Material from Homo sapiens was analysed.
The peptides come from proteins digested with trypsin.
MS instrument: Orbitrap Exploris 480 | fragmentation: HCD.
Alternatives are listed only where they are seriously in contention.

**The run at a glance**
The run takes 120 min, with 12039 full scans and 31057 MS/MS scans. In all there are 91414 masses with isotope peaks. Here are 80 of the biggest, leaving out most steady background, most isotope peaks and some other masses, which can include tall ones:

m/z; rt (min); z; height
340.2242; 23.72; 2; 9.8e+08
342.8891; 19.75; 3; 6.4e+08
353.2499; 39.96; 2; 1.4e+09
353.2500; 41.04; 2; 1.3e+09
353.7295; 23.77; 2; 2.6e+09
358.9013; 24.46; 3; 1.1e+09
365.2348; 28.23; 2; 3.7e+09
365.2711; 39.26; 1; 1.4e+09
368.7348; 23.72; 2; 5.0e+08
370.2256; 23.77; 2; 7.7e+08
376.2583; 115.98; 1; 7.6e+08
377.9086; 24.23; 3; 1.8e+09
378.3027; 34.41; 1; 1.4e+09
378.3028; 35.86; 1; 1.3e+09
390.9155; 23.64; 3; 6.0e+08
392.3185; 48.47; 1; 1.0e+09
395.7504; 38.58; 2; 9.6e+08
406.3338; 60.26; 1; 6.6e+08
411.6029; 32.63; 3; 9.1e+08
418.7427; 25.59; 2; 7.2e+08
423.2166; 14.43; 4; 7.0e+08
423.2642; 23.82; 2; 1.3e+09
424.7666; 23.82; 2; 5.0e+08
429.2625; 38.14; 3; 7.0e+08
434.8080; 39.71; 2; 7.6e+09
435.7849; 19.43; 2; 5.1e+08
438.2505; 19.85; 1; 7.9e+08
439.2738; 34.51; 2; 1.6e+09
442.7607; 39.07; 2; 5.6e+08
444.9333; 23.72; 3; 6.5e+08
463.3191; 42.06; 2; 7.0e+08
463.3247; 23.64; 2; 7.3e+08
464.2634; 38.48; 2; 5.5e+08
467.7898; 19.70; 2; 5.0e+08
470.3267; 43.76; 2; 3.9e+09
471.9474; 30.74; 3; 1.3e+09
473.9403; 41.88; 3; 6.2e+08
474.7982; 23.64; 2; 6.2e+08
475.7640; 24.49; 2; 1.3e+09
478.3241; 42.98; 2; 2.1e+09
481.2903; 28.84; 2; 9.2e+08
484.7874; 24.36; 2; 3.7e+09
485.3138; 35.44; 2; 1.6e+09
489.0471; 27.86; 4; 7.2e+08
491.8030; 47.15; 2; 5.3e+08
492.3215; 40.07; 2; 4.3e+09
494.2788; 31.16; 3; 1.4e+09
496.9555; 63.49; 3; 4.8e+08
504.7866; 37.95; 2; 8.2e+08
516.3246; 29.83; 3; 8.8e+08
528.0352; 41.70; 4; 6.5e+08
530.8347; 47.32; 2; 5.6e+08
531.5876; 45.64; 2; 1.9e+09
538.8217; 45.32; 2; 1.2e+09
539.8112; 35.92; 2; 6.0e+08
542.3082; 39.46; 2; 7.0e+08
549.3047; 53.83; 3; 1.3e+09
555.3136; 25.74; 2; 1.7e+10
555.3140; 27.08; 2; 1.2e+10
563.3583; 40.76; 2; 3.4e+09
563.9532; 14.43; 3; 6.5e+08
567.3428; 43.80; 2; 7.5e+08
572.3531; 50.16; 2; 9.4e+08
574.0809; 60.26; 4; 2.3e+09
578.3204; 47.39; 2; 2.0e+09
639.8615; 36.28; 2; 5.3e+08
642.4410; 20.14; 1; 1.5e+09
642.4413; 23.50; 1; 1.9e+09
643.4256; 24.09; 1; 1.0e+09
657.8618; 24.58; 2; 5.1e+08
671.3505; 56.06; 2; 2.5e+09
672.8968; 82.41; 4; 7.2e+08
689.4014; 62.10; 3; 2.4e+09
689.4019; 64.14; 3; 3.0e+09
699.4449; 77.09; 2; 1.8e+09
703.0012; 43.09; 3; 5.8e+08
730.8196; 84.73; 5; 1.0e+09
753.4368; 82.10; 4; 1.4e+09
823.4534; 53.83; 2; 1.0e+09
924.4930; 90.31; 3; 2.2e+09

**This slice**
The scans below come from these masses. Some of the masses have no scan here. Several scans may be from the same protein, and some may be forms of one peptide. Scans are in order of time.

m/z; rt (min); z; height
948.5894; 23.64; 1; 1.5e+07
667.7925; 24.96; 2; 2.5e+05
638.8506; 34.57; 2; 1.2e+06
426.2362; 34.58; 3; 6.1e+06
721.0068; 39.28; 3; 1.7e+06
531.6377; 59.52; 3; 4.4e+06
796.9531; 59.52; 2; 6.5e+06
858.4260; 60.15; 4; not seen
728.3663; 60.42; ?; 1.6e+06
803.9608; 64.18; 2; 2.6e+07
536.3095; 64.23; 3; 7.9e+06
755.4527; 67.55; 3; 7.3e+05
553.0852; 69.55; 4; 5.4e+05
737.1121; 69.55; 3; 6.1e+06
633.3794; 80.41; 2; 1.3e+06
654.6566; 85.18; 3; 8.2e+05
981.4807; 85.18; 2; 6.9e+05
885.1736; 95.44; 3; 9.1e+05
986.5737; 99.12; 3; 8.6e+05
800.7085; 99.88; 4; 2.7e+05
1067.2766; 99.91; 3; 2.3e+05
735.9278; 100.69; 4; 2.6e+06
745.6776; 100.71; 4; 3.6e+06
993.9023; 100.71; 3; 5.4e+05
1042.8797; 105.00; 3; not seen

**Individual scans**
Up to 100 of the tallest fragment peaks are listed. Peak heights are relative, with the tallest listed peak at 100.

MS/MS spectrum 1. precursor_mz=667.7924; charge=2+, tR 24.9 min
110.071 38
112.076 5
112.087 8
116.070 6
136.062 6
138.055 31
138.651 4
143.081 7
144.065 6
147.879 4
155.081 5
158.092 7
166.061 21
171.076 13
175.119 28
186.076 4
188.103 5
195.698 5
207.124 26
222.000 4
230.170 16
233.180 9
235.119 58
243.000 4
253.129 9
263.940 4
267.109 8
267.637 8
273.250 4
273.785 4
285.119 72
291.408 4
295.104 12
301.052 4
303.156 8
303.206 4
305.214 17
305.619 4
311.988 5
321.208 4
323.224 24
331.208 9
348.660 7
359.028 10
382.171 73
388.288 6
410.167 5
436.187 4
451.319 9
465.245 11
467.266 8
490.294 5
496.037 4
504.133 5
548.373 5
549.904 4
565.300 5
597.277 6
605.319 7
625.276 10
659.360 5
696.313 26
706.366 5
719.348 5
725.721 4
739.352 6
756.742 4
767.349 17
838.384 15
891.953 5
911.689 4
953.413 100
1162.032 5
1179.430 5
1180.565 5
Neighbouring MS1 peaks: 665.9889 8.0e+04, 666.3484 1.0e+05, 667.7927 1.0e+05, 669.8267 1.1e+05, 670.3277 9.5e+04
Matched peaks: 285.12 [y2 +HE], 382.17 [y3 +P], 465.25 [b1 +(tmtpro)-C(cam)], 625.28 [b2 +C(cam)], 696.31 [b3 +A], 767.35 [b4 +A], 838.38 [b5 +A], 953.41 [b6 +D], 267.11 [y2-H2O], 597.28 [a2], 739.35 [a4], 143.08 [internal AA], 207.12 [internal PH-CO], 235.12 [internal PH], 110.07 [immonium H], 305.21 [intact tag]
Shortlist:
1. (tmtpro)-C(cam)C(cam)AAADPHE | 99%

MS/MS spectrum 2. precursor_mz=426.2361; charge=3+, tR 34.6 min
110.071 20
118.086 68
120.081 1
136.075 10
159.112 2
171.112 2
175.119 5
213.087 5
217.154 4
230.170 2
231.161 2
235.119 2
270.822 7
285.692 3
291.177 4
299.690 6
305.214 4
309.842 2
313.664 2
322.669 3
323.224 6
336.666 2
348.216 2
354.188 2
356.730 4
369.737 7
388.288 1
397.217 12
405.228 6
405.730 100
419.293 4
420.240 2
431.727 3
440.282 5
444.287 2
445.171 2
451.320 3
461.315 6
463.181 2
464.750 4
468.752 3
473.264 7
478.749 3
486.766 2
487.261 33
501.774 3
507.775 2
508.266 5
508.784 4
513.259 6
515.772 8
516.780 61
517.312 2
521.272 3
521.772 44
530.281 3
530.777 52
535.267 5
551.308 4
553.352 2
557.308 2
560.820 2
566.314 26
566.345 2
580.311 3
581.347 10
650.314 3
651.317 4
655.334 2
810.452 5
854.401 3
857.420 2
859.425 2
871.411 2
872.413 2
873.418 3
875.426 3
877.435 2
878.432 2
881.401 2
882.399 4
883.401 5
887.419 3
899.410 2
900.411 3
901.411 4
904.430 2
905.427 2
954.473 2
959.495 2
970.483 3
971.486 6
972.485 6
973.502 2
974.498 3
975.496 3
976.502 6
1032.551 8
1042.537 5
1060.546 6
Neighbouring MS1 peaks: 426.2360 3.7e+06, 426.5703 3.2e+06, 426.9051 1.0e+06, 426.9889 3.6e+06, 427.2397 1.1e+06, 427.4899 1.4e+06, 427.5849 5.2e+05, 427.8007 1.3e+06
Matched peaks: 118.09 [y1 +V], 217.15 [y2 +V], 461.32 [b1 +(tmtpro)-R], 231.16 [b1^2+], 299.69 [b2^2+ +H], 348.22 [b3^2+ +P], 810.45 [b4 +D], 405.73 [b4^2+], 487.26 [b5^2+ +Y], 1060.55 [b6 +S], 530.78 [b6^2+], 580.31 [b7^2+ +V], 581.35 [b2-NH3], 291.18 [b2-NH3^2+], 397.22 [b4-NH3^2+], 478.75 [b5-NH3^2+], 1042.54 [b6-H2O], 521.77 [b6-H2O^2+], 1032.55 [a6], 213.09 [internal PD], 235.12 [internal HP], 463.18 [internal PDYS], 110.07 [immonium H], 136.08 [immonium Y], 305.21 [intact tag]
Shortlist:
1. (tmtpro)-RHPDYSVV | 99%

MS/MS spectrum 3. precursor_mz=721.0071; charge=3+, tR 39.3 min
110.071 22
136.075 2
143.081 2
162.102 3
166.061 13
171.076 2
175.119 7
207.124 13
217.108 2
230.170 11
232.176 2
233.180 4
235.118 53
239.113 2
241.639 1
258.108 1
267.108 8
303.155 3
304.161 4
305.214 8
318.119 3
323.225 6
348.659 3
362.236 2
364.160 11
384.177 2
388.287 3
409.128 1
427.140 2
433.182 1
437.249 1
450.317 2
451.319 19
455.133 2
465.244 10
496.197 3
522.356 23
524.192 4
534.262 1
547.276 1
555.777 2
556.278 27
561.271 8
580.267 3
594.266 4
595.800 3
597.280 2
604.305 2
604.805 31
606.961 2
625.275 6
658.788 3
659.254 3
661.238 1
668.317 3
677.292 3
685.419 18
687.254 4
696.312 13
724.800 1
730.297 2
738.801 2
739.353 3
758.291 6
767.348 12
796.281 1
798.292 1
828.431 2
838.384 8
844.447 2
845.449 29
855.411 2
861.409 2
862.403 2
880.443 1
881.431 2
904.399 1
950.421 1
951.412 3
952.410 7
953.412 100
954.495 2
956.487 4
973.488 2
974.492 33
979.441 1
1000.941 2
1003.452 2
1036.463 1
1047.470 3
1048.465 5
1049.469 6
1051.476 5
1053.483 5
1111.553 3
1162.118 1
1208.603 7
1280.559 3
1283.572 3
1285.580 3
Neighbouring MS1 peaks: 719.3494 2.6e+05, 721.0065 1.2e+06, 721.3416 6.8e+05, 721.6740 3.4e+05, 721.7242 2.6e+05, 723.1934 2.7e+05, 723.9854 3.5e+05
Compared with scan 1, the neutral mass is about 826.43 Da heavier. The peaks in common include that scan's b1, b2, b3, b4, b5 and b6. Moved by the same mass: that scan's y2 to 1111.55 (y6 here), y3 to 1208.60 (y7 here).
Matched peaks: 451.32 [y1 +K(tmtpro)], 522.36 [y2 +A], 685.42 [y3 +Y], 845.45 [y4 +C(cam)], 974.49 [y5 +E], 1111.55 [y6 +H], 556.28 [y6^2+], 1208.60 [y7 +P], 604.81 [y7^2+], 465.24 [b1 +(tmtpro)-C(cam)], 625.28 [b2 +C(cam)], 696.31 [b3 +A], 767.35 [b4 +A], 838.38 [b5 +A], 953.41 [b6 +D], 594.27 [b8^2+ +PH], 658.79 [b9^2+ +E], 738.80 [b10^2+ +C(cam)], 956.49 [y5-H2O], 547.28 [y6-H2O^2+], 595.80 [y7-H2O^2+], 437.25 [a1], 597.28 [a2], 668.32 [a3], 739.35 [a4], 143.08 [internal AA], 207.12 [internal PH-CO], 235.12 [internal PH], 239.11 [internal HE-CO], 258.11 [internal AAD], 267.11 [internal HE], 364.16 [internal PHE], 409.13 [internal HEC(cam)-H2O], 427.14 [internal HEC(cam)], 524.19 [internal PHEC(cam)], 687.25 [internal PHEC(cam)Y], 758.29 [internal PHEC(cam)YA], 110.07 [immonium H], 136.08 [immonium Y], 305.21 [intact tag]
Shortlist:
1. (tmtpro)-C(cam)C(cam)AAADPHEC(cam)YAK(tmtpro) | 99%

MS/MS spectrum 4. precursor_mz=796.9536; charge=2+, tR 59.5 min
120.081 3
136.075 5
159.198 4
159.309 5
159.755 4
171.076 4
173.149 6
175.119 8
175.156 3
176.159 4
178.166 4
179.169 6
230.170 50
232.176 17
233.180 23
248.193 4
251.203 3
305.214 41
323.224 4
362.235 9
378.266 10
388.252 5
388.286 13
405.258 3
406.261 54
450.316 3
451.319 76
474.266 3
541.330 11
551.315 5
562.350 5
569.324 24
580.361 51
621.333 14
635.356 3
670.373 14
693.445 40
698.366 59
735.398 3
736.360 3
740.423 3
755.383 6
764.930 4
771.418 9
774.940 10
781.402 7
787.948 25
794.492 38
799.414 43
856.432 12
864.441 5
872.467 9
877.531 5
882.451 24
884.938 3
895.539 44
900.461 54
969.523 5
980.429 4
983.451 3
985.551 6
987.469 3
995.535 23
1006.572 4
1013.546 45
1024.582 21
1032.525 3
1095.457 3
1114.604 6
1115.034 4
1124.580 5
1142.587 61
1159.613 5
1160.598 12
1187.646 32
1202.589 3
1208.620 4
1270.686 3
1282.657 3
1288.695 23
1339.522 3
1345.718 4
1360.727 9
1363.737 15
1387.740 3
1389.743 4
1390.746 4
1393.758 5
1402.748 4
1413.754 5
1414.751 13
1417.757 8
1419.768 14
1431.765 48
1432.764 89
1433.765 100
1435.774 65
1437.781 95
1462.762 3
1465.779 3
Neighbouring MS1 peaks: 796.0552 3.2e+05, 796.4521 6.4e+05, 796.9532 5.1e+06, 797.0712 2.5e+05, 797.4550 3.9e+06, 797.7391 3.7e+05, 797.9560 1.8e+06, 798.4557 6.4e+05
Matched peaks: 451.32 [y1 +K(tmtpro)], 580.36 [y2 +E], 693.45 [y3 +L], 794.49 [y4 +T], 895.54 [y5 +T], 1024.58 [y6 +E], 1187.65 [y7 +Y], 406.26 [b1 +(tmtpro)-T], 569.32 [b2 +Y], 698.37 [b3 +E], 799.41 [b4 +T], 900.46 [b5 +T], 1013.55 [b6 +L], 1142.59 [b7 +E], 562.35 [y2-H2O], 877.53 [y5-H2O], 1006.57 [y6-H2O], 551.32 [b2-H2O], 781.40 [b4-H2O], 882.45 [b5-H2O], 995.54 [b6-H2O], 1124.58 [b7-H2O], 378.27 [a1], 541.33 [a2], 670.37 [a3], 771.42 [a4], 872.47 [a5], 985.55 [a6], 787.95 [precursor-H2O^2+], 136.08 [immonium Y], 305.21 [intact tag]
Shortlist:
1. (tmtpro)-TYETTLEK(tmtpro) | 99%

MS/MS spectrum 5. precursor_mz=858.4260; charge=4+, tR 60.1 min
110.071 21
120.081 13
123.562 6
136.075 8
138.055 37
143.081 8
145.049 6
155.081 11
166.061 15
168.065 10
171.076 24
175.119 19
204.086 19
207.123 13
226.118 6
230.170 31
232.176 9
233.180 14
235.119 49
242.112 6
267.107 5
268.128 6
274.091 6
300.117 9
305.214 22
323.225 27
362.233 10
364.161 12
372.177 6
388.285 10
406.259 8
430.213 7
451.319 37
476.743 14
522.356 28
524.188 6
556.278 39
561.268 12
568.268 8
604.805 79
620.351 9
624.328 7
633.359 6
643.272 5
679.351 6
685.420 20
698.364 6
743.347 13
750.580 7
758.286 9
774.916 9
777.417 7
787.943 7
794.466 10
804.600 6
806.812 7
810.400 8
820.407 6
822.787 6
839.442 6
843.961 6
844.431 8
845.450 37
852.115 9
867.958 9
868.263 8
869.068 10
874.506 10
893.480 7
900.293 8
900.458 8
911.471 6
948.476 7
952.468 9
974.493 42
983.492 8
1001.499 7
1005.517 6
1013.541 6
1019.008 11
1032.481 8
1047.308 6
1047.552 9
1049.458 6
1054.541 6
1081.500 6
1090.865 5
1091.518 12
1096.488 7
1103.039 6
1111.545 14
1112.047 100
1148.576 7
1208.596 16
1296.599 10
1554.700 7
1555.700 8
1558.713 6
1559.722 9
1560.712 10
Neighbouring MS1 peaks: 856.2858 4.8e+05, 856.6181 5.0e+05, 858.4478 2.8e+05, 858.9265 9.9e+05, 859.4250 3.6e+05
Compared with scan 3, the neutral mass is about 1269.68 Da heavier. The peaks in common include that scan's y2, y3, y4, y5, y6, y6^2+, y7 and y7^2+.
Matched peaks: 451.32 [y1 +K(tmtpro)], 522.36 [y2 +A], 685.42 [y3 +Y], 845.45 [y4 +C(cam)], 974.49 [y5 +E], 1111.55 [y6 +H], 556.28 [y6^2+], 1208.60 [y7 +P], 604.81 [y7^2+], 406.26 [b1 +(tmtpro)-T], 698.36 [b3 +YE], 900.46 [b5 +TT], 1013.54 [b6 +L], 787.94 [b8^2+ +EK(tmtpro)], 867.96 [b9^2+ +C(cam)], 983.49 [b11^2+ +C(cam)A], 1019.01 [b12^2+ +A], 1054.54 [b13^2+ +A], 1112.05 [b14^2+ +D], 1103.04 [b14-H2O^2+], 364.16 [internal PHE], 524.19 [internal PHEC(cam)], 758.29 [internal PHEC(cam)YA], 110.07 [immonium H], 136.08 [immonium Y], 305.21 [intact tag]
Shortlist:
1. (tmtpro)-TYETTLEK(tmtpro)C(cam)C(cam)AAADPHEC(cam)YAK(tmtpro) | 99%

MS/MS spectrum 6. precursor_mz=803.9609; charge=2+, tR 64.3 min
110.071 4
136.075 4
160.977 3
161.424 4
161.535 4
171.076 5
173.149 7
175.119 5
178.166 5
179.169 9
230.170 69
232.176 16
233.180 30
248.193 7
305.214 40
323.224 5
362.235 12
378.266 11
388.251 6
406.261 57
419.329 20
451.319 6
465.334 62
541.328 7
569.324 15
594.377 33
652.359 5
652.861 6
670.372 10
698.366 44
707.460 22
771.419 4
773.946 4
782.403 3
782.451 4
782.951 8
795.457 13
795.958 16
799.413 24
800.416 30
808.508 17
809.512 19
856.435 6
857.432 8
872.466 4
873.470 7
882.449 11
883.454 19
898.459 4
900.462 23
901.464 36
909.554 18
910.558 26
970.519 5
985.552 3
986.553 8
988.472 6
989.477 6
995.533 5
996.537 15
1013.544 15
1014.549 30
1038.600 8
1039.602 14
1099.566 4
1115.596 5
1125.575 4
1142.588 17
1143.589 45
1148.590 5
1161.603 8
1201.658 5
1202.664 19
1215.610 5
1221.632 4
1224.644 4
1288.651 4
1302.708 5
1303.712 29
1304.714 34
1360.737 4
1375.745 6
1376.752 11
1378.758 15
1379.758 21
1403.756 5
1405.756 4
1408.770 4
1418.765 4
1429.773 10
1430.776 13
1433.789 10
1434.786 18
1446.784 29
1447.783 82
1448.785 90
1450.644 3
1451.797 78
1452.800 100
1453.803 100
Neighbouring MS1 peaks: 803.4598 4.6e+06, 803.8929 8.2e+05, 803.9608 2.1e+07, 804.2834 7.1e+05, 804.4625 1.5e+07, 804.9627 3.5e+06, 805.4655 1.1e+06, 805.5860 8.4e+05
Against scan 4, the neutral mass is about 14.01 Da heavier. Recurring here: that scan's b1, b2, b3, b4, b5, b6 and y1. Shifted by that mass: scan 4's y2 to 594.38, y3 to 707.46, y4 to 808.51, y5 to 909.55, y6 to 1038.60.
Matched peaks: 451.32 [y1 +K(tmtpro)], 594.38 [y2 +E(me)], 707.46 [y3 +L], 808.51 [y4 +T], 909.55 [y5 +T], 1038.60 [y6 +E], 1201.66 [y7 +Y], 406.26 [b1 +(tmtpro)-T], 569.32 [b2 +Y], 698.37 [b3 +E], 799.41 [b4 +T], 900.46 [b5 +T], 1013.54 [b6 +L], 882.45 [b5-H2O], 995.53 [b6-H2O], 378.27 [a1], 541.33 [a2], 670.37 [a3], 771.42 [a4], 872.47 [a5], 985.55 [a6], 136.08 [immonium Y], 305.21 [intact tag]
Shortlist:
1. (tmtpro)-TYETTLE(me)K(tmtpro) | 90%

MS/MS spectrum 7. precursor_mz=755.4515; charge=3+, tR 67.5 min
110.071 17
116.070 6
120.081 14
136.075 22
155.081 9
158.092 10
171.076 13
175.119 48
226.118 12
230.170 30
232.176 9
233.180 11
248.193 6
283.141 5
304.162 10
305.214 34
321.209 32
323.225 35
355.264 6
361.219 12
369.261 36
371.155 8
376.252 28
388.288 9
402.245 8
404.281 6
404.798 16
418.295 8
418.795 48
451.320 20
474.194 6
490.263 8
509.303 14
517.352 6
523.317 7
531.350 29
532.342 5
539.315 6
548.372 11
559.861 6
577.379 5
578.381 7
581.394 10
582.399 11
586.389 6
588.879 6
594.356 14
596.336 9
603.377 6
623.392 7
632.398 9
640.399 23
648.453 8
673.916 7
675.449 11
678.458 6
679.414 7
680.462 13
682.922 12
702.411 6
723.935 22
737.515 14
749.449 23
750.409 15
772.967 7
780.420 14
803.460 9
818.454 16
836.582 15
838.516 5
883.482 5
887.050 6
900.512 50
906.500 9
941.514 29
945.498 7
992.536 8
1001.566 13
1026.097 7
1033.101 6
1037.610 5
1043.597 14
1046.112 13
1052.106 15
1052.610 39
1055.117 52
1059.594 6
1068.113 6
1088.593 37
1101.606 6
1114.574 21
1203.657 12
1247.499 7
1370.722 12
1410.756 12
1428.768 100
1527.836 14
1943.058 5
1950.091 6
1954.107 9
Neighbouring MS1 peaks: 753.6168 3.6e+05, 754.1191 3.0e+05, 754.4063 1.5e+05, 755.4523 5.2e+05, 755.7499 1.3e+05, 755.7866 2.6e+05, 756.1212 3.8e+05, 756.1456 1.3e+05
Matched peaks: none
Shortlist: unidentified

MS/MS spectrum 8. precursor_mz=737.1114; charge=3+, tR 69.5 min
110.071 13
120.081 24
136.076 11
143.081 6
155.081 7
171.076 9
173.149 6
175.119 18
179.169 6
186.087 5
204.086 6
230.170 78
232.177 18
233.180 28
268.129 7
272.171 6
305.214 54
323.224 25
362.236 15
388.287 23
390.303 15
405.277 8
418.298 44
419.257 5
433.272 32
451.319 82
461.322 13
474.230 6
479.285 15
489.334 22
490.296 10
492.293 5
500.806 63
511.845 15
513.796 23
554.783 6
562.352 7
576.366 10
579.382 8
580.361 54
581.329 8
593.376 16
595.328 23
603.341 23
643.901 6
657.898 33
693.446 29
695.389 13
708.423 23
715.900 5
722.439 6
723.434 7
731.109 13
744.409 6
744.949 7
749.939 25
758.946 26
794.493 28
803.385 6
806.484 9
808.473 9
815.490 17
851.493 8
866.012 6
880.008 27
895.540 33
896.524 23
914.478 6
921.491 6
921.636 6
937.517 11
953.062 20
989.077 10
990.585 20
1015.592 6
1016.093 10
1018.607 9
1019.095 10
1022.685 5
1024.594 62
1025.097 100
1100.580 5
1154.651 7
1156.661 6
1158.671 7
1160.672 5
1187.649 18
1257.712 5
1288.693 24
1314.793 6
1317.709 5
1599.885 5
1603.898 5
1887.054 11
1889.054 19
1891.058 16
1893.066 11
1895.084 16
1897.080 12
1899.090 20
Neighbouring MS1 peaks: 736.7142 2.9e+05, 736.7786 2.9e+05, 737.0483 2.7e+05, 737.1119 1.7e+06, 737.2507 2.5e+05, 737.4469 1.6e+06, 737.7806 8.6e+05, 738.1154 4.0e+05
Compared with scan 4, the neutral mass is about 616.42 Da heavier. Shared peaks include that scan's y1, y2, y3, y4, y5 and y7. Shifted by that mass: that scan's b1 to 1022.69 (b4 here), b3 to 1314.79 (b6 here).
Matched peaks: 451.32 [y1 +K(tmtpro)], 580.36 [y2 +E], 693.45 [y3 +L], 794.49 [y4 +T], 895.54 [y5 +T], 1187.65 [y7 +YE], 1288.69 [y8 +T], 896.52 [y10^2+ +AK(tmtpro)], 418.30 [b1 +(tmtpro)-L], 489.33 [b2 +A], 921.64 [b3 +K(tmtpro)], 461.32 [b3^2+], 1022.69 [b4 +T], 511.85 [b4^2+], 593.38 [b5^2+ +Y], 1314.79 [b6 +E], 657.90 [b6^2+], 708.42 [b7^2+ +T], 758.95 [b8^2+ +T], 815.49 [b9^2+ +L], 880.01 [b10^2+ +E], 562.35 [y2-H2O], 749.94 [b8-H2O^2+], 806.48 [b9-H2O^2+], 390.30 [a1], 731.11 [precursor-H2O^3+], 136.08 [immonium Y], 305.21 [intact tag]
Shortlist:
1. (tmtpro)-LAK(tmtpro)TYETTLEK(tmtpro) | 99%

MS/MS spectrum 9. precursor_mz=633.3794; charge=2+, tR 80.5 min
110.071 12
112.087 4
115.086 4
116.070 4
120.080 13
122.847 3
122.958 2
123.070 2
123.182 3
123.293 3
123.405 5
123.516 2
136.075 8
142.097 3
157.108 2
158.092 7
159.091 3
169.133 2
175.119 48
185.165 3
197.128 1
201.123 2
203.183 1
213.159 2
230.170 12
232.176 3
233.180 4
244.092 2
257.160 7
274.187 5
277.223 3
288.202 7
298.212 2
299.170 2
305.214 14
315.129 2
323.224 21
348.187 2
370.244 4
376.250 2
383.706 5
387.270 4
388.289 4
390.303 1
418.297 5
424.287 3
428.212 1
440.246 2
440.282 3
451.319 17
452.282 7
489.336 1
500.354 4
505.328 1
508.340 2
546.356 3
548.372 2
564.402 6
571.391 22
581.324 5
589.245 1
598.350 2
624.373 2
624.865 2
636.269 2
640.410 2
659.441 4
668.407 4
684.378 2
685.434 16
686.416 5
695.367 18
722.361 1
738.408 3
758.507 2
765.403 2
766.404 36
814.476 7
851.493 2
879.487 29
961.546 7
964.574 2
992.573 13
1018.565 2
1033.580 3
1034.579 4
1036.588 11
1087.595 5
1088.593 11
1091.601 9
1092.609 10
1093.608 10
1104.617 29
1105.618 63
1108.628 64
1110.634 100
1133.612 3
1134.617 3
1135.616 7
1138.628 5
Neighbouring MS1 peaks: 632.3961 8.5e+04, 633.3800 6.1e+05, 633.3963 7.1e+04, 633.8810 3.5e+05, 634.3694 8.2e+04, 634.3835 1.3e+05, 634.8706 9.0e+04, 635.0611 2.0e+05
Matched peaks: 175.12 [y1 +R], 274.19 [y2 +V], 387.27 [y3 +L], 500.35 [y4 +L], 571.39 [y5 +A], 685.43 [y6 +N], 814.48 [y7 +Q(deam)], 452.28 [b1 +(tmtpro)-F], 581.32 [b2 +Q(deam)], 695.37 [b3 +N], 766.40 [b4 +A], 879.49 [b5 +L], 992.57 [b6 +L], 157.11 [y1-H2O], 158.09 [y1-NH3], 257.16 [y2-NH3], 370.24 [y3-NH3], 668.41 [y6-NH3], 424.29 [a1], 738.41 [a4], 851.49 [a5], 964.57 [a6], 624.37 [precursor-H2O^2+], 624.87 [precursor-NH3^2+], 298.21 [internal ALL], 299.17 [internal NAL], 315.13 [internal Q(deam)NA], 428.21 [internal Q(deam)NAL], 112.09 [immonium R-NH3], 120.08 [immonium F], 305.21 [intact tag]
Shortlist:
1. (tmtpro)-FQ(deam)NALLVR | 50%
2. (tmtpro)-FQ(deam)NALIVR | 50%

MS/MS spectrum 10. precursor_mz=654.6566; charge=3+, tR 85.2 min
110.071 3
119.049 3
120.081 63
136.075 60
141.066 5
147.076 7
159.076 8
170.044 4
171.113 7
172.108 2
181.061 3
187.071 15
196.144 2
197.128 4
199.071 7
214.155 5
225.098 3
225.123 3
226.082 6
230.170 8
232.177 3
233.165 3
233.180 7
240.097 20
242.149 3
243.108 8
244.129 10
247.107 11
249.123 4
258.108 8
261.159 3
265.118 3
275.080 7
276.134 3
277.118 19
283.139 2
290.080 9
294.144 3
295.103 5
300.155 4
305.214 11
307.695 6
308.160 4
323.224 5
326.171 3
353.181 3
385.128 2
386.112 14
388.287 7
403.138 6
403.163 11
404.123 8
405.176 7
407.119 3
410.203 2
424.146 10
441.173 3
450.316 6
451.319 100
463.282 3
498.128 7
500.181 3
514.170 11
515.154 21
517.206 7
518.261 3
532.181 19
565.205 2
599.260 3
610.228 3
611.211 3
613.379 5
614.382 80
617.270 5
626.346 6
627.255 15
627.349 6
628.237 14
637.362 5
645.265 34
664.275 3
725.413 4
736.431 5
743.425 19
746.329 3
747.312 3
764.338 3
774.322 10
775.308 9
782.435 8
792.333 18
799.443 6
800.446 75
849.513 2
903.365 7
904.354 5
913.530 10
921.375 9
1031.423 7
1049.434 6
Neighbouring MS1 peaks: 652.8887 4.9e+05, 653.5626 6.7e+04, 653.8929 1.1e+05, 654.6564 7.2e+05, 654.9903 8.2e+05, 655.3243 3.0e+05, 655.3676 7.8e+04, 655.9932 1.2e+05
Matched peaks: 451.32 [y1 +K(tmtpro)], 614.38 [y2 +Y], 307.70 [y2^2+], 743.43 [y3 +E], 800.45 [y4 +G], 913.53 [y5 +L], 243.11 [b2 +QN], 403.14 [b3 +C(cam)], 532.18 [b4 +E], 645.27 [b5 +L], 792.33 [b6 +F], 921.38 [b7 +E], 1049.43 [b8 +Q], 725.41 [y3-H2O], 782.44 [y4-H2O], 225.10 [b2-H2O], 226.08 [b2-NH3], 385.13 [b3-H2O], 386.11 [b3-NH3], 514.17 [b4-H2O], 515.15 [b4-NH3], 627.26 [b5-H2O], 628.24 [b5-NH3], 774.32 [b6-H2O], 775.31 [b6-NH3], 903.37 [b7-H2O], 904.35 [b7-NH3], 1031.42 [b8-H2O], 617.27 [a5], 764.34 [a6], 159.08 [internal GE-CO], 171.11 [internal LG], 187.07 [internal GE], 214.16 [internal QL-CO], 233.17 [internal LF-CO], 240.10 [internal EQ-H2O], 242.15 [internal QL], 249.12 [internal FE-CO], 258.11 [internal EQ], 261.16 [internal LF], 275.08 [internal NC(cam)], 277.12 [internal FE], 290.08 [internal C(cam)E], 300.16 [internal LGE], 403.16 [internal C(cam)EL], 404.12 [internal NC(cam)E], 405.18 [internal FEQ], 517.21 [internal NC(cam)EL], 518.26 [internal LFEQ], 120.08 [immonium F], 136.08 [immonium Y], 305.21 [intact tag]
Shortlist:
1. QNC(cam)ELFEQLGEYK(tmtpro) | 99%

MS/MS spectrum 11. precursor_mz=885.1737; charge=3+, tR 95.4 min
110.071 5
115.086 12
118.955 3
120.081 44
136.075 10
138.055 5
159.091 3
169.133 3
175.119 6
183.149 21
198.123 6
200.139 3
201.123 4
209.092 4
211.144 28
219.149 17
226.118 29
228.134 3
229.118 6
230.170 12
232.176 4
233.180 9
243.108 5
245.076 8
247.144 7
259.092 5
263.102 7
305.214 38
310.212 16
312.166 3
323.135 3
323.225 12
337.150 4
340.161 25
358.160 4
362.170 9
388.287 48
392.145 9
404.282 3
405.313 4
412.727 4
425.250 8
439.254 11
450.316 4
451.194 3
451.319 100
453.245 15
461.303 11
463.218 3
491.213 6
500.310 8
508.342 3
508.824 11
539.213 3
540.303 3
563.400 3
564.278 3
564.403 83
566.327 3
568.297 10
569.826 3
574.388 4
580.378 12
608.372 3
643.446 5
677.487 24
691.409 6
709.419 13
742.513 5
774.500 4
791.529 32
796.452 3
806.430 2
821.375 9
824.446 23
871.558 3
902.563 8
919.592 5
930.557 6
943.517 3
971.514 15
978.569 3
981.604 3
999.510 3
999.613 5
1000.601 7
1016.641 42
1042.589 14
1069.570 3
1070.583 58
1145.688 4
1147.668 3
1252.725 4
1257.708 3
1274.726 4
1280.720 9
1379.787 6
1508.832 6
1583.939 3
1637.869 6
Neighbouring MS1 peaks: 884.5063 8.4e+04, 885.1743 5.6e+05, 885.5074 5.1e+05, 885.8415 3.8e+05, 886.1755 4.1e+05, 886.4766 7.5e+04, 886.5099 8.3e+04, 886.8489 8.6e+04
Matched peaks: 451.32 [y1 +K(tmtpro)], 564.40 [y2 +I], 677.49 [y3 +L], 791.53 [y4 +N], 919.59 [y5 +Q], 1016.64 [y6 +P], 508.82 [y6^2+], 1145.69 [y7 +E], 1274.73 [y8 +E], 1583.94 [y11 +PLV], 247.14 [b2 +VF], 362.17 [b3 +D], 491.21 [b4 +E], 1070.58 [b6 +FK(tmtpro)], 1280.72 [b8 +PL], 1379.79 [b9 +V], 1508.83 [b10 +E], 1637.87 [b11 +E], 774.50 [y4-NH3], 902.56 [y5-NH3], 999.61 [y6-NH3], 500.31 [y6-NH3^2+], 1257.71 [y8-NH3], 219.15 [a2], 463.22 [a4], 1042.59 [a6], 1252.73 [a8], 183.15 [internal PL-CO], 198.12 [internal PQ-CO], 200.14 [internal NL-CO], 201.12 [internal VE-CO], 211.14 [internal PL], 226.12 [internal PQ], 228.13 [internal NL], 229.12 [internal VE], 243.11 [internal QN], 245.08 [internal DE], 259.09 [internal EE], 263.10 [internal FD], 310.21 [internal PLV], 340.16 [internal PQN], 358.16 [internal VEE], 392.15 [internal FDE], 439.25 [internal PLVE], 453.25 [internal PQNL], 539.21 [internal FDEF], 566.33 [internal PQNLI], 568.30 [internal PLVEE], 580.38 [internal FK(tmtpro)], 643.45 [internal K(tmtpro)PL], 691.41 [internal EFK(tmtpro)-H2O], 709.42 [internal EFK(tmtpro)], 742.51 [internal K(tmtpro)PLV], 824.45 [internal DEFK(tmtpro)], 120.08 [immonium F], 305.21 [intact tag]
Shortlist:
1. VFDEFK(tmtpro)PLVEEPQNLIK(tmtpro) | 99%

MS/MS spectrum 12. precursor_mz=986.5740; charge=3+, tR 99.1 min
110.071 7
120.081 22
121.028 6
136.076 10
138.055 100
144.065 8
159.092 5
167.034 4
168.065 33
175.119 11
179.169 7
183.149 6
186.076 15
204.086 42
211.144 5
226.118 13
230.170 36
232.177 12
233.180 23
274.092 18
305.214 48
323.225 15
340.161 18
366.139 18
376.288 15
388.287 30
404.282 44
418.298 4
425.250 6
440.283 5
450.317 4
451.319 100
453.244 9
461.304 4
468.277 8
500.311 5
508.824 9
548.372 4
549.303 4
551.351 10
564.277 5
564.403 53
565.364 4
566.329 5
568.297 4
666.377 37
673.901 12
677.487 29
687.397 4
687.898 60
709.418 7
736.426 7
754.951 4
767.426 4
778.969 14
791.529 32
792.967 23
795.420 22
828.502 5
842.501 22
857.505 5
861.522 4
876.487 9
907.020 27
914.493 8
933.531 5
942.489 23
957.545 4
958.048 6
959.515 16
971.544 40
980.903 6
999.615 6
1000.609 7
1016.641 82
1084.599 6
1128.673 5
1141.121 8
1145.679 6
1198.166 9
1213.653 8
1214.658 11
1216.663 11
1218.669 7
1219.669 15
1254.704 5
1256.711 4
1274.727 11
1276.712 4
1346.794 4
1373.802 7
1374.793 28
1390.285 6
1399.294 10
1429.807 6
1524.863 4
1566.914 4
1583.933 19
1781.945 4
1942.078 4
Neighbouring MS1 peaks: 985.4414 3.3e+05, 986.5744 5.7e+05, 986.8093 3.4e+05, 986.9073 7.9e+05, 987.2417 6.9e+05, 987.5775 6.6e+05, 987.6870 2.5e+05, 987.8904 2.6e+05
Relative to scan 11, the neutral mass is about 304.20 Da heavier. The peaks in common include scan 11's y2, y3, y4, y6, y6^2+, y7, y8 and y11. Moved by the same mass: that scan's b2 to 551.35, b3 to 666.38, b4 to 795.42, b6 to 1374.79, b11 to 1942.08.
Matched peaks: 451.32 [y1 +K(tmtpro)], 564.40 [y2 +I], 677.49 [y3 +L], 791.53 [y4 +N], 1016.64 [y6 +PQ], 508.82 [y6^2+], 1145.68 [y7 +E], 1274.73 [y8 +E], 1373.80 [y9 +V], 687.40 [y9^2+], 1583.93 [y11 +PL], 404.28 [b1 +(tmtpro)-V], 551.35 [b2 +F], 666.38 [b3 +D], 795.42 [b4 +E], 942.49 [b5 +F], 1374.79 [b6 +K(tmtpro)], 687.90 [b6^2+], 736.43 [b7^2+ +P], 792.97 [b8^2+ +L], 842.50 [b9^2+ +V], 907.02 [b10^2+ +E], 1942.08 [b11 +E], 971.54 [b11^2+], 1141.12 [b14^2+ +PQN], 999.62 [y6-NH3], 500.31 [y6-NH3^2+], 1256.71 [y8-H2O], 1566.91 [b8-H2O], 376.29 [a1], 767.43 [a4], 914.49 [a5], 1346.79 [a6], 980.90 [precursor-NH3^3+], 183.15 [internal PL-CO], 211.14 [internal PL], 226.12 [internal PQ], 340.16 [internal PQN], 453.24 [internal PQNL], 566.33 [internal PQNLI], 568.30 [internal PLVEE], 709.42 [internal EFK(tmtpro)], 120.08 [immonium F], 305.21 [intact tag]
Shortlist:
1. (tmtpro)-VFDEFK(tmtpro)PLVEEPQNLIK(tmtpro) | 99%

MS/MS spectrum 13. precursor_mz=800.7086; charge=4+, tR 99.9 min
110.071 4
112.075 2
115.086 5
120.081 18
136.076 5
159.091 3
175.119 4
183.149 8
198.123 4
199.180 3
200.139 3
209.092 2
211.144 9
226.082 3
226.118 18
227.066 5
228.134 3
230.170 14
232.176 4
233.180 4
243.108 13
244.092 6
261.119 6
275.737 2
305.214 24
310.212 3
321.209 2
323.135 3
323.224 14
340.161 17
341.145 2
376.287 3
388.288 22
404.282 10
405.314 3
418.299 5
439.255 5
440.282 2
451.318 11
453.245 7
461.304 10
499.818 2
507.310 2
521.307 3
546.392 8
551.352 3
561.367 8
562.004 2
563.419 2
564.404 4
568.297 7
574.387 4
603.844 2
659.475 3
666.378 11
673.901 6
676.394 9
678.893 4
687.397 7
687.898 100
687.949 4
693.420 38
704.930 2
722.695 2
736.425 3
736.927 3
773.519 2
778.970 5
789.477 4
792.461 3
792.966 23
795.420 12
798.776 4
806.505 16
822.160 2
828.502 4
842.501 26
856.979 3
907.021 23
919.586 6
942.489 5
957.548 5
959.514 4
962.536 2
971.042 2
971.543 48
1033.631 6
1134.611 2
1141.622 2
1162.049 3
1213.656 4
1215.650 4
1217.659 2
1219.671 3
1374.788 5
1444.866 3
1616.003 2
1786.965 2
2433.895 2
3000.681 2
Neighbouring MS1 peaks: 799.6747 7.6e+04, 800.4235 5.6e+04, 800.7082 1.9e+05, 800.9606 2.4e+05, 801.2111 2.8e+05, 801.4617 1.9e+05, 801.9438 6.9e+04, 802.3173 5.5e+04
Compared with scan 12, this peptide measures about 242.11 Da heavier. The peaks in common include scan 12's b5, b6, b6^2+, b7^2+, b8^2+, b9^2+, b10^2+ and b11^2+. Moved by the same mass: that scan's y1 to 693.42 (y3 here), y2 to 806.51 (y4 here), y3 to 919.59 (y5 here), y4 to 1033.63 (y6 here).
Matched peaks: 261.12 [y2 +QN], 693.42 [y3 +K(tmtpro)], 806.51 [y4 +I], 919.59 [y5 +L], 1033.63 [y6 +N], 404.28 [b1 +(tmtpro)-V], 551.35 [b2 +F], 666.38 [b3 +D], 795.42 [b4 +E], 942.49 [b5 +F], 1374.79 [b6 +K(tmtpro)], 687.90 [b6^2+], 736.43 [b7^2+ +P], 792.97 [b8^2+ +L], 842.50 [b9^2+ +V], 907.02 [b10^2+ +E], 971.54 [b11^2+ +E], 243.11 [y2-H2O], 244.09 [y2-NH3], 676.39 [y3-NH3], 789.48 [y4-NH3], 678.89 [b6-H2O^2+], 962.54 [b11-H2O^2+], 376.29 [a1], 183.15 [internal PL-CO], 198.12 [internal PQ-CO], 200.14 [internal NL-CO], 211.14 [internal PL], 226.12 [internal PQ], 228.13 [internal NL], 310.21 [internal PLV], 340.16 [internal PQN], 439.26 [internal PLVE], 453.25 [internal PQNL], 546.39 [internal IK(tmtpro)], 561.37 [internal K(tmtpro)Q], 568.30 [internal PLVEE], 659.48 [internal LIK(tmtpro)], 773.52 [internal NLIK(tmtpro)], 120.08 [immonium F], 305.21 [intact tag], 736.93 [b7^2+ M+1]
Shortlist:
1. (tmtpro)-VFDEFK(tmtpro)PLVEEPQNLIK(tmtpro)QN | 99%

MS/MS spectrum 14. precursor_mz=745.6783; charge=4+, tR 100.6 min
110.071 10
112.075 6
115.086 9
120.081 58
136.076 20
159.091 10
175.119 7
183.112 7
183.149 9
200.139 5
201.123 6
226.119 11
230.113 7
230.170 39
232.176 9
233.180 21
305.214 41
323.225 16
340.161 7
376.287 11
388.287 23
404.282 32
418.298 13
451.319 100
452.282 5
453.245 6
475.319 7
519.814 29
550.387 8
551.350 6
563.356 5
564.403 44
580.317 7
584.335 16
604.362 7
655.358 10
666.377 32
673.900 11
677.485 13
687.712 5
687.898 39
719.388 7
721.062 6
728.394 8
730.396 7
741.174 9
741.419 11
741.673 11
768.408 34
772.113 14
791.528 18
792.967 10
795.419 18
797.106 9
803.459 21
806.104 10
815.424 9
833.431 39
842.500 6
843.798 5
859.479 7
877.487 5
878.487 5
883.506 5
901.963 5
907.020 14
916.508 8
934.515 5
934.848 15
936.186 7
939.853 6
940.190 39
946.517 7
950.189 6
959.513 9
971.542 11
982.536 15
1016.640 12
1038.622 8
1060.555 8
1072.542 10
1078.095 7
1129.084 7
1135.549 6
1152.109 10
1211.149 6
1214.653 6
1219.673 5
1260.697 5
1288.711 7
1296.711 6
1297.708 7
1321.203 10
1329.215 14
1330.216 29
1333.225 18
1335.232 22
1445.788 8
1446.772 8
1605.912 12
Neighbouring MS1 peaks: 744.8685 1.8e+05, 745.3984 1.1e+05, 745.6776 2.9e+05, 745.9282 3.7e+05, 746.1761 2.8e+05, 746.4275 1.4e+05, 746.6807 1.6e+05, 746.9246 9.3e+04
Relative to scan 12, this peptide measures about 21.98 Da heavier. Recurring here: scan 12's b8^2+, b9^2+, b10^2+, y1, y2, y3, y4 and y6. Moved by the same mass, divided by the ion's charge: that scan's b11^2+ to 982.54, b14^2+ to 1152.11, y8 to 1296.71, y11 to 1605.91.
Matched peaks: 451.32 [y1 +K(tmtpro)], 564.40 [y2 +I], 677.49 [y3 +L], 791.53 [y4 +N], 1016.64 [y6 +PQ], 584.34 [y7^2+ +E(na)], 1296.71 [y8 +E], 1605.91 [y11 +PLV], 803.46 [y11^2+], 772.11 [y14^3+ +EFK(tmtpro)], 1288.71 [y16^2+ +FD], 859.48 [y16^3+], 404.28 [b1 +(tmtpro)-V], 551.35 [b2 +F], 666.38 [b3 +D], 795.42 [b4 +E], 687.90 [b6^2+ +FK(tmtpro)], 792.97 [b8^2+ +PL], 842.50 [b9^2+ +V], 907.02 [b10^2+ +E], 982.54 [b11^2+ +E(na)], 1152.11 [b14^2+ +PQN], 376.29 [a1], 741.17 [precursor-H2O^4+], 741.42 [precursor-NH3^4+], 340.16 [internal PQN], 453.25 [internal PQNL], 120.08 [immonium F], 305.21 [intact tag], 741.67 [precursor-NH3^4+ M+1], 1297.71 [y8 M+1]
Shortlist:
1. (tmtpro)-VFDEFK(tmtpro)PLVEEPQNLIK(tmtpro) with a sodium ion in place of a proton (+21.982 Da) (unlocalised) | 90%

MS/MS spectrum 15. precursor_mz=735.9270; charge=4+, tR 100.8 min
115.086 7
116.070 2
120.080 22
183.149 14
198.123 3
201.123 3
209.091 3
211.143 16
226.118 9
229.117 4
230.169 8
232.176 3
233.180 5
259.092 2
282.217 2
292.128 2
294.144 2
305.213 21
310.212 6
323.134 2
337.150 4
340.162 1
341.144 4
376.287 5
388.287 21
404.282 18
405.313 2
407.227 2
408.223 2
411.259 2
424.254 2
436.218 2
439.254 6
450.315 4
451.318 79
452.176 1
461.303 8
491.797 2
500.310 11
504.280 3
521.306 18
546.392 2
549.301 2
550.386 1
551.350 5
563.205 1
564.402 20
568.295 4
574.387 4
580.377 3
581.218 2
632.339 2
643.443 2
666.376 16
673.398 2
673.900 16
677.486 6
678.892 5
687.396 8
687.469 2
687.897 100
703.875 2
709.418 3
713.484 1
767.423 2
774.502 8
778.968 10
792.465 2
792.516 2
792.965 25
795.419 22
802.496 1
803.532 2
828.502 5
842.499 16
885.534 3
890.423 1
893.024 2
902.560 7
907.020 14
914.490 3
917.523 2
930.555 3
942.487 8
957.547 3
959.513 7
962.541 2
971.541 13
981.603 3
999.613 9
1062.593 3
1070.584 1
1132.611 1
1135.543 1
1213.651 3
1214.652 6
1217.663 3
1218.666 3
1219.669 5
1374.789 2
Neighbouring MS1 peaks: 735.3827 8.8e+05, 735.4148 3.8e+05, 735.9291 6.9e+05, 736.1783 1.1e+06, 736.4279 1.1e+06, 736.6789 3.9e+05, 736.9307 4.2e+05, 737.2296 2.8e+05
Relative to scan 12, the neutral mass is about 17.02 Da lighter. Shared peaks include scan 12's b6^2+, b8^2+, b9^2+, b10^2+, b11^2+, y1, y2 and y3. Shifted by that mass, divided by the ion's charge: scan 12's b14^2+ to 1132.61, y4 to 774.50, y6 to 999.61, y6^2+ to 500.31, y9^2+ to 678.89.
Matched peaks: 451.32 [y1 +K(tmtpro)], 564.40 [y2 +I], 677.49 [y3 +L], 774.50 [y4 +N(-nh3)], 902.56 [y5 +Q], 999.61 [y6 +P], 500.31 [y6^2+], 678.89 [y9^2+ +VEE], 404.28 [b1 +(tmtpro)-V], 551.35 [b2 +F], 666.38 [b3 +D], 795.42 [b4 +E], 942.49 [b5 +F], 1374.79 [b6 +K(tmtpro)], 687.90 [b6^2+], 792.97 [b8^2+ +PL], 842.50 [b9^2+ +V], 907.02 [b10^2+ +E], 971.54 [b11^2+ +E], 1132.61 [b14^2+ +PQN(-nh3)], 546.39 [y2-H2O], 885.53 [y5-NH3], 491.80 [y6-NH3^2+], 962.54 [b11-H2O^2+], 376.29 [a1], 767.42 [a4], 914.49 [a5], 183.15 [internal PL-CO], 198.12 [internal PQ-CO], 201.12 [internal VE-CO], 211.14 [internal PL], 226.12 [internal PQ], 229.12 [internal VE], 259.09 [internal EE], 310.21 [internal PLV], 323.13 [internal PQN(-nh3)], 436.22 [internal PQN(-nh3)L], 439.25 [internal PLVE], 452.18 [internal EPQN(-nh3)], 549.30 [internal PQN(-nh3)LI], 568.30 [internal PLVEE], 580.38 [internal FK(tmtpro)], 643.44 [internal K(tmtpro)PL], 709.42 [internal EFK(tmtpro)], 120.08 [immonium F], 305.21 [intact tag]
Shortlist:
1. (tmtpro)-VFDEFK(tmtpro)PLVEEPQN(-nh3)LIK(tmtpro) | 60%
2. (tmtpro)-VFDEFK(tmtpro)PLVEEPQ(-nh3)NLIK(tmtpro) | 10%

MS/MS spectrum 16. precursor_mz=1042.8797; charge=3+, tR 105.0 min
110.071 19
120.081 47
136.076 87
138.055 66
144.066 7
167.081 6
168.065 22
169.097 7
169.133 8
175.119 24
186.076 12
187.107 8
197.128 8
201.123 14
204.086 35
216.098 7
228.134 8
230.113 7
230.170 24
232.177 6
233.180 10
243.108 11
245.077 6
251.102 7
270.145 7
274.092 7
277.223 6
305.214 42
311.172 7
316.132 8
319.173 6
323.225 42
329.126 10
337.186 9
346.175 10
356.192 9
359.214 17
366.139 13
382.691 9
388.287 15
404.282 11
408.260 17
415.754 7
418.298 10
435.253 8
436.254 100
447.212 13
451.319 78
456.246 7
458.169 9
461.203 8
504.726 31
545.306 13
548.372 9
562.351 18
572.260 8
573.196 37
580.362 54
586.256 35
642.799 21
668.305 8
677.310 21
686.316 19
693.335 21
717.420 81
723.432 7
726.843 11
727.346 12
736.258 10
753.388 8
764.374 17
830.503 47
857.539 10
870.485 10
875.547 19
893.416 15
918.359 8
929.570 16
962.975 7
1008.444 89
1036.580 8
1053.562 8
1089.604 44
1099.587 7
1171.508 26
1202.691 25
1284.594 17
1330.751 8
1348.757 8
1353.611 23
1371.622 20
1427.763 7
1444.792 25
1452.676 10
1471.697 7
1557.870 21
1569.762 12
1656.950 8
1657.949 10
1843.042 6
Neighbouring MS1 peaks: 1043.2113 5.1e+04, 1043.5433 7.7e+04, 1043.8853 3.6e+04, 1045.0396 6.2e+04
Matched peaks: 451.32 [y1 +K(tmtpro)], 580.36 [y2 +E], 717.42 [y3 +H], 359.21 [y3^2+], 830.50 [y4 +L], 415.75 [y4^2+], 929.57 [y5 +V], 1089.60 [y6 +C(cam)], 545.31 [y6^2+], 1202.69 [y7 +L], 1330.75 [y8 +Q], 1444.79 [y9 +N], 1557.87 [y10 +L], 1656.95 [y11 +V], 1843.04 [y13 +SV], 436.25 [b1 +(tmtpro)-M], 693.34 [b3 +PC(cam)], 764.37 [b4 +A], 893.42 [b5 +E], 1008.44 [b6 +D], 1171.51 [b7 +Y], 1284.59 [b8 +L], 1371.62 [b9 +S], 1569.76 [b11 +VV], 562.35 [y2-H2O], 1427.76 [y9-NH3], 1353.61 [b9-H2O], 1452.68 [b10-H2O], 408.26 [a1], 169.10 [internal SV-H2O], 187.11 [internal SV], 201.12 [internal LS], 228.13 [internal LN], 243.11 [internal NQ], 245.08 [internal ED], 329.13 [internal PC(cam)A], 356.19 [internal LNQ], 458.17 [internal PC(cam)AE], 573.20 [internal PC(cam)AED], 736.26 [internal PC(cam)AEDY], 110.07 [immonium H], 136.08 [immonium Y], 305.21 [intact tag], 1657.95 [y11 M+1]
Shortlist:
1. (tmtpro)-MPC(cam)AEDYLSVVLNQLC(cam)VLHEK(tmtpro) | 99%

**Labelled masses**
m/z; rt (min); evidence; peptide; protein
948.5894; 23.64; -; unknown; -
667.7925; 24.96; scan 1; (tmtpro)-C(cam)C(cam)AAADPHE; ALB
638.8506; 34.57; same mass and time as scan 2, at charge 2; (tmtpro)-RHPDYSVV; ALB
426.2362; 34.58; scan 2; (tmtpro)-RHPDYSVV; ALB
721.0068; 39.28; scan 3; (tmtpro)-C(cam)C(cam)AAADPHEC(cam)YAK(tmtpro); ALB
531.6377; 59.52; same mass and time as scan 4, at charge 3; (tmtpro)-TYETTLEK(tmtpro); ALB
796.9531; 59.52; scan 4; (tmtpro)-TYETTLEK(tmtpro); ALB
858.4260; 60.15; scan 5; (tmtpro)-TYETTLEK(tmtpro)C(cam)C(cam)AAADPHEC(cam)YAK(tmtpro); ALB
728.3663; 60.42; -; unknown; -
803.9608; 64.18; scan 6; (tmtpro)-TYETTLE(me)K(tmtpro); ALB
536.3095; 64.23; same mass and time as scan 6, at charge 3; (tmtpro)-TYETTLE(me)K(tmtpro); ALB
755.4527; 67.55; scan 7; unknown; -
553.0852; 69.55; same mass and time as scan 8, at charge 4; (tmtpro)-LAK(tmtpro)TYETTLEK(tmtpro); ALB
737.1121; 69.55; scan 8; (tmtpro)-LAK(tmtpro)TYETTLEK(tmtpro); ALB
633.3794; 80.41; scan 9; (tmtpro)-FQ(deam)NALLVR (I or L uncertain); ALB
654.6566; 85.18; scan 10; QNC(cam)ELFEQLGEYK(tmtpro); ALB
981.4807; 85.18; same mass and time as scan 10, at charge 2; QNC(cam)ELFEQLGEYK(tmtpro); ALB
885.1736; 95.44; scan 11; VFDEFK(tmtpro)PLVEEPQNLIK(tmtpro); ALB
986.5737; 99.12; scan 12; (tmtpro)-VFDEFK(tmtpro)PLVEEPQNLIK(tmtpro); ALB
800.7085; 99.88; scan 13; (tmtpro)-VFDEFK(tmtpro)PLVEEPQNLIK(tmtpro)QN; ALB
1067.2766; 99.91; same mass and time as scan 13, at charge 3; (tmtpro)-VFDEFK(tmtpro)PLVEEPQNLIK(tmtpro)QN; ALB
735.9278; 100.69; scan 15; (tmtpro)-VFDEFK(tmtpro)PLVEEPQN(-nh3)LIK(tmtpro) (uncertain); ALB, if the peptide is right
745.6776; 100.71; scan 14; (tmtpro)-VFDEFK(tmtpro)PLVEEPQNLIK(tmtpro) with a sodium ion in place of a proton (+21.982 Da) (unlocalised); ALB
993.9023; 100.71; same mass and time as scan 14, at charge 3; (tmtpro)-VFDEFK(tmtpro)PLVEEPQNLIK(tmtpro) with a sodium ion in place of a proton (+21.982 Da); the site is not settled; ALB
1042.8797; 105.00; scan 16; (tmtpro)-MPC(cam)AEDYLSVVLNQLC(cam)VLHEK(tmtpro); ALB

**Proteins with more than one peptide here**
- Scans 1, 2, 3, 4, 5, 6, 8, 9, 10, 11, 12, 13, 14 and 16: 11 peptides of Albumin (ALB, P02768). These scans cover residues 361-368, 373-434 and 470-490 of its 609 residues. Scan 15 may belong here too.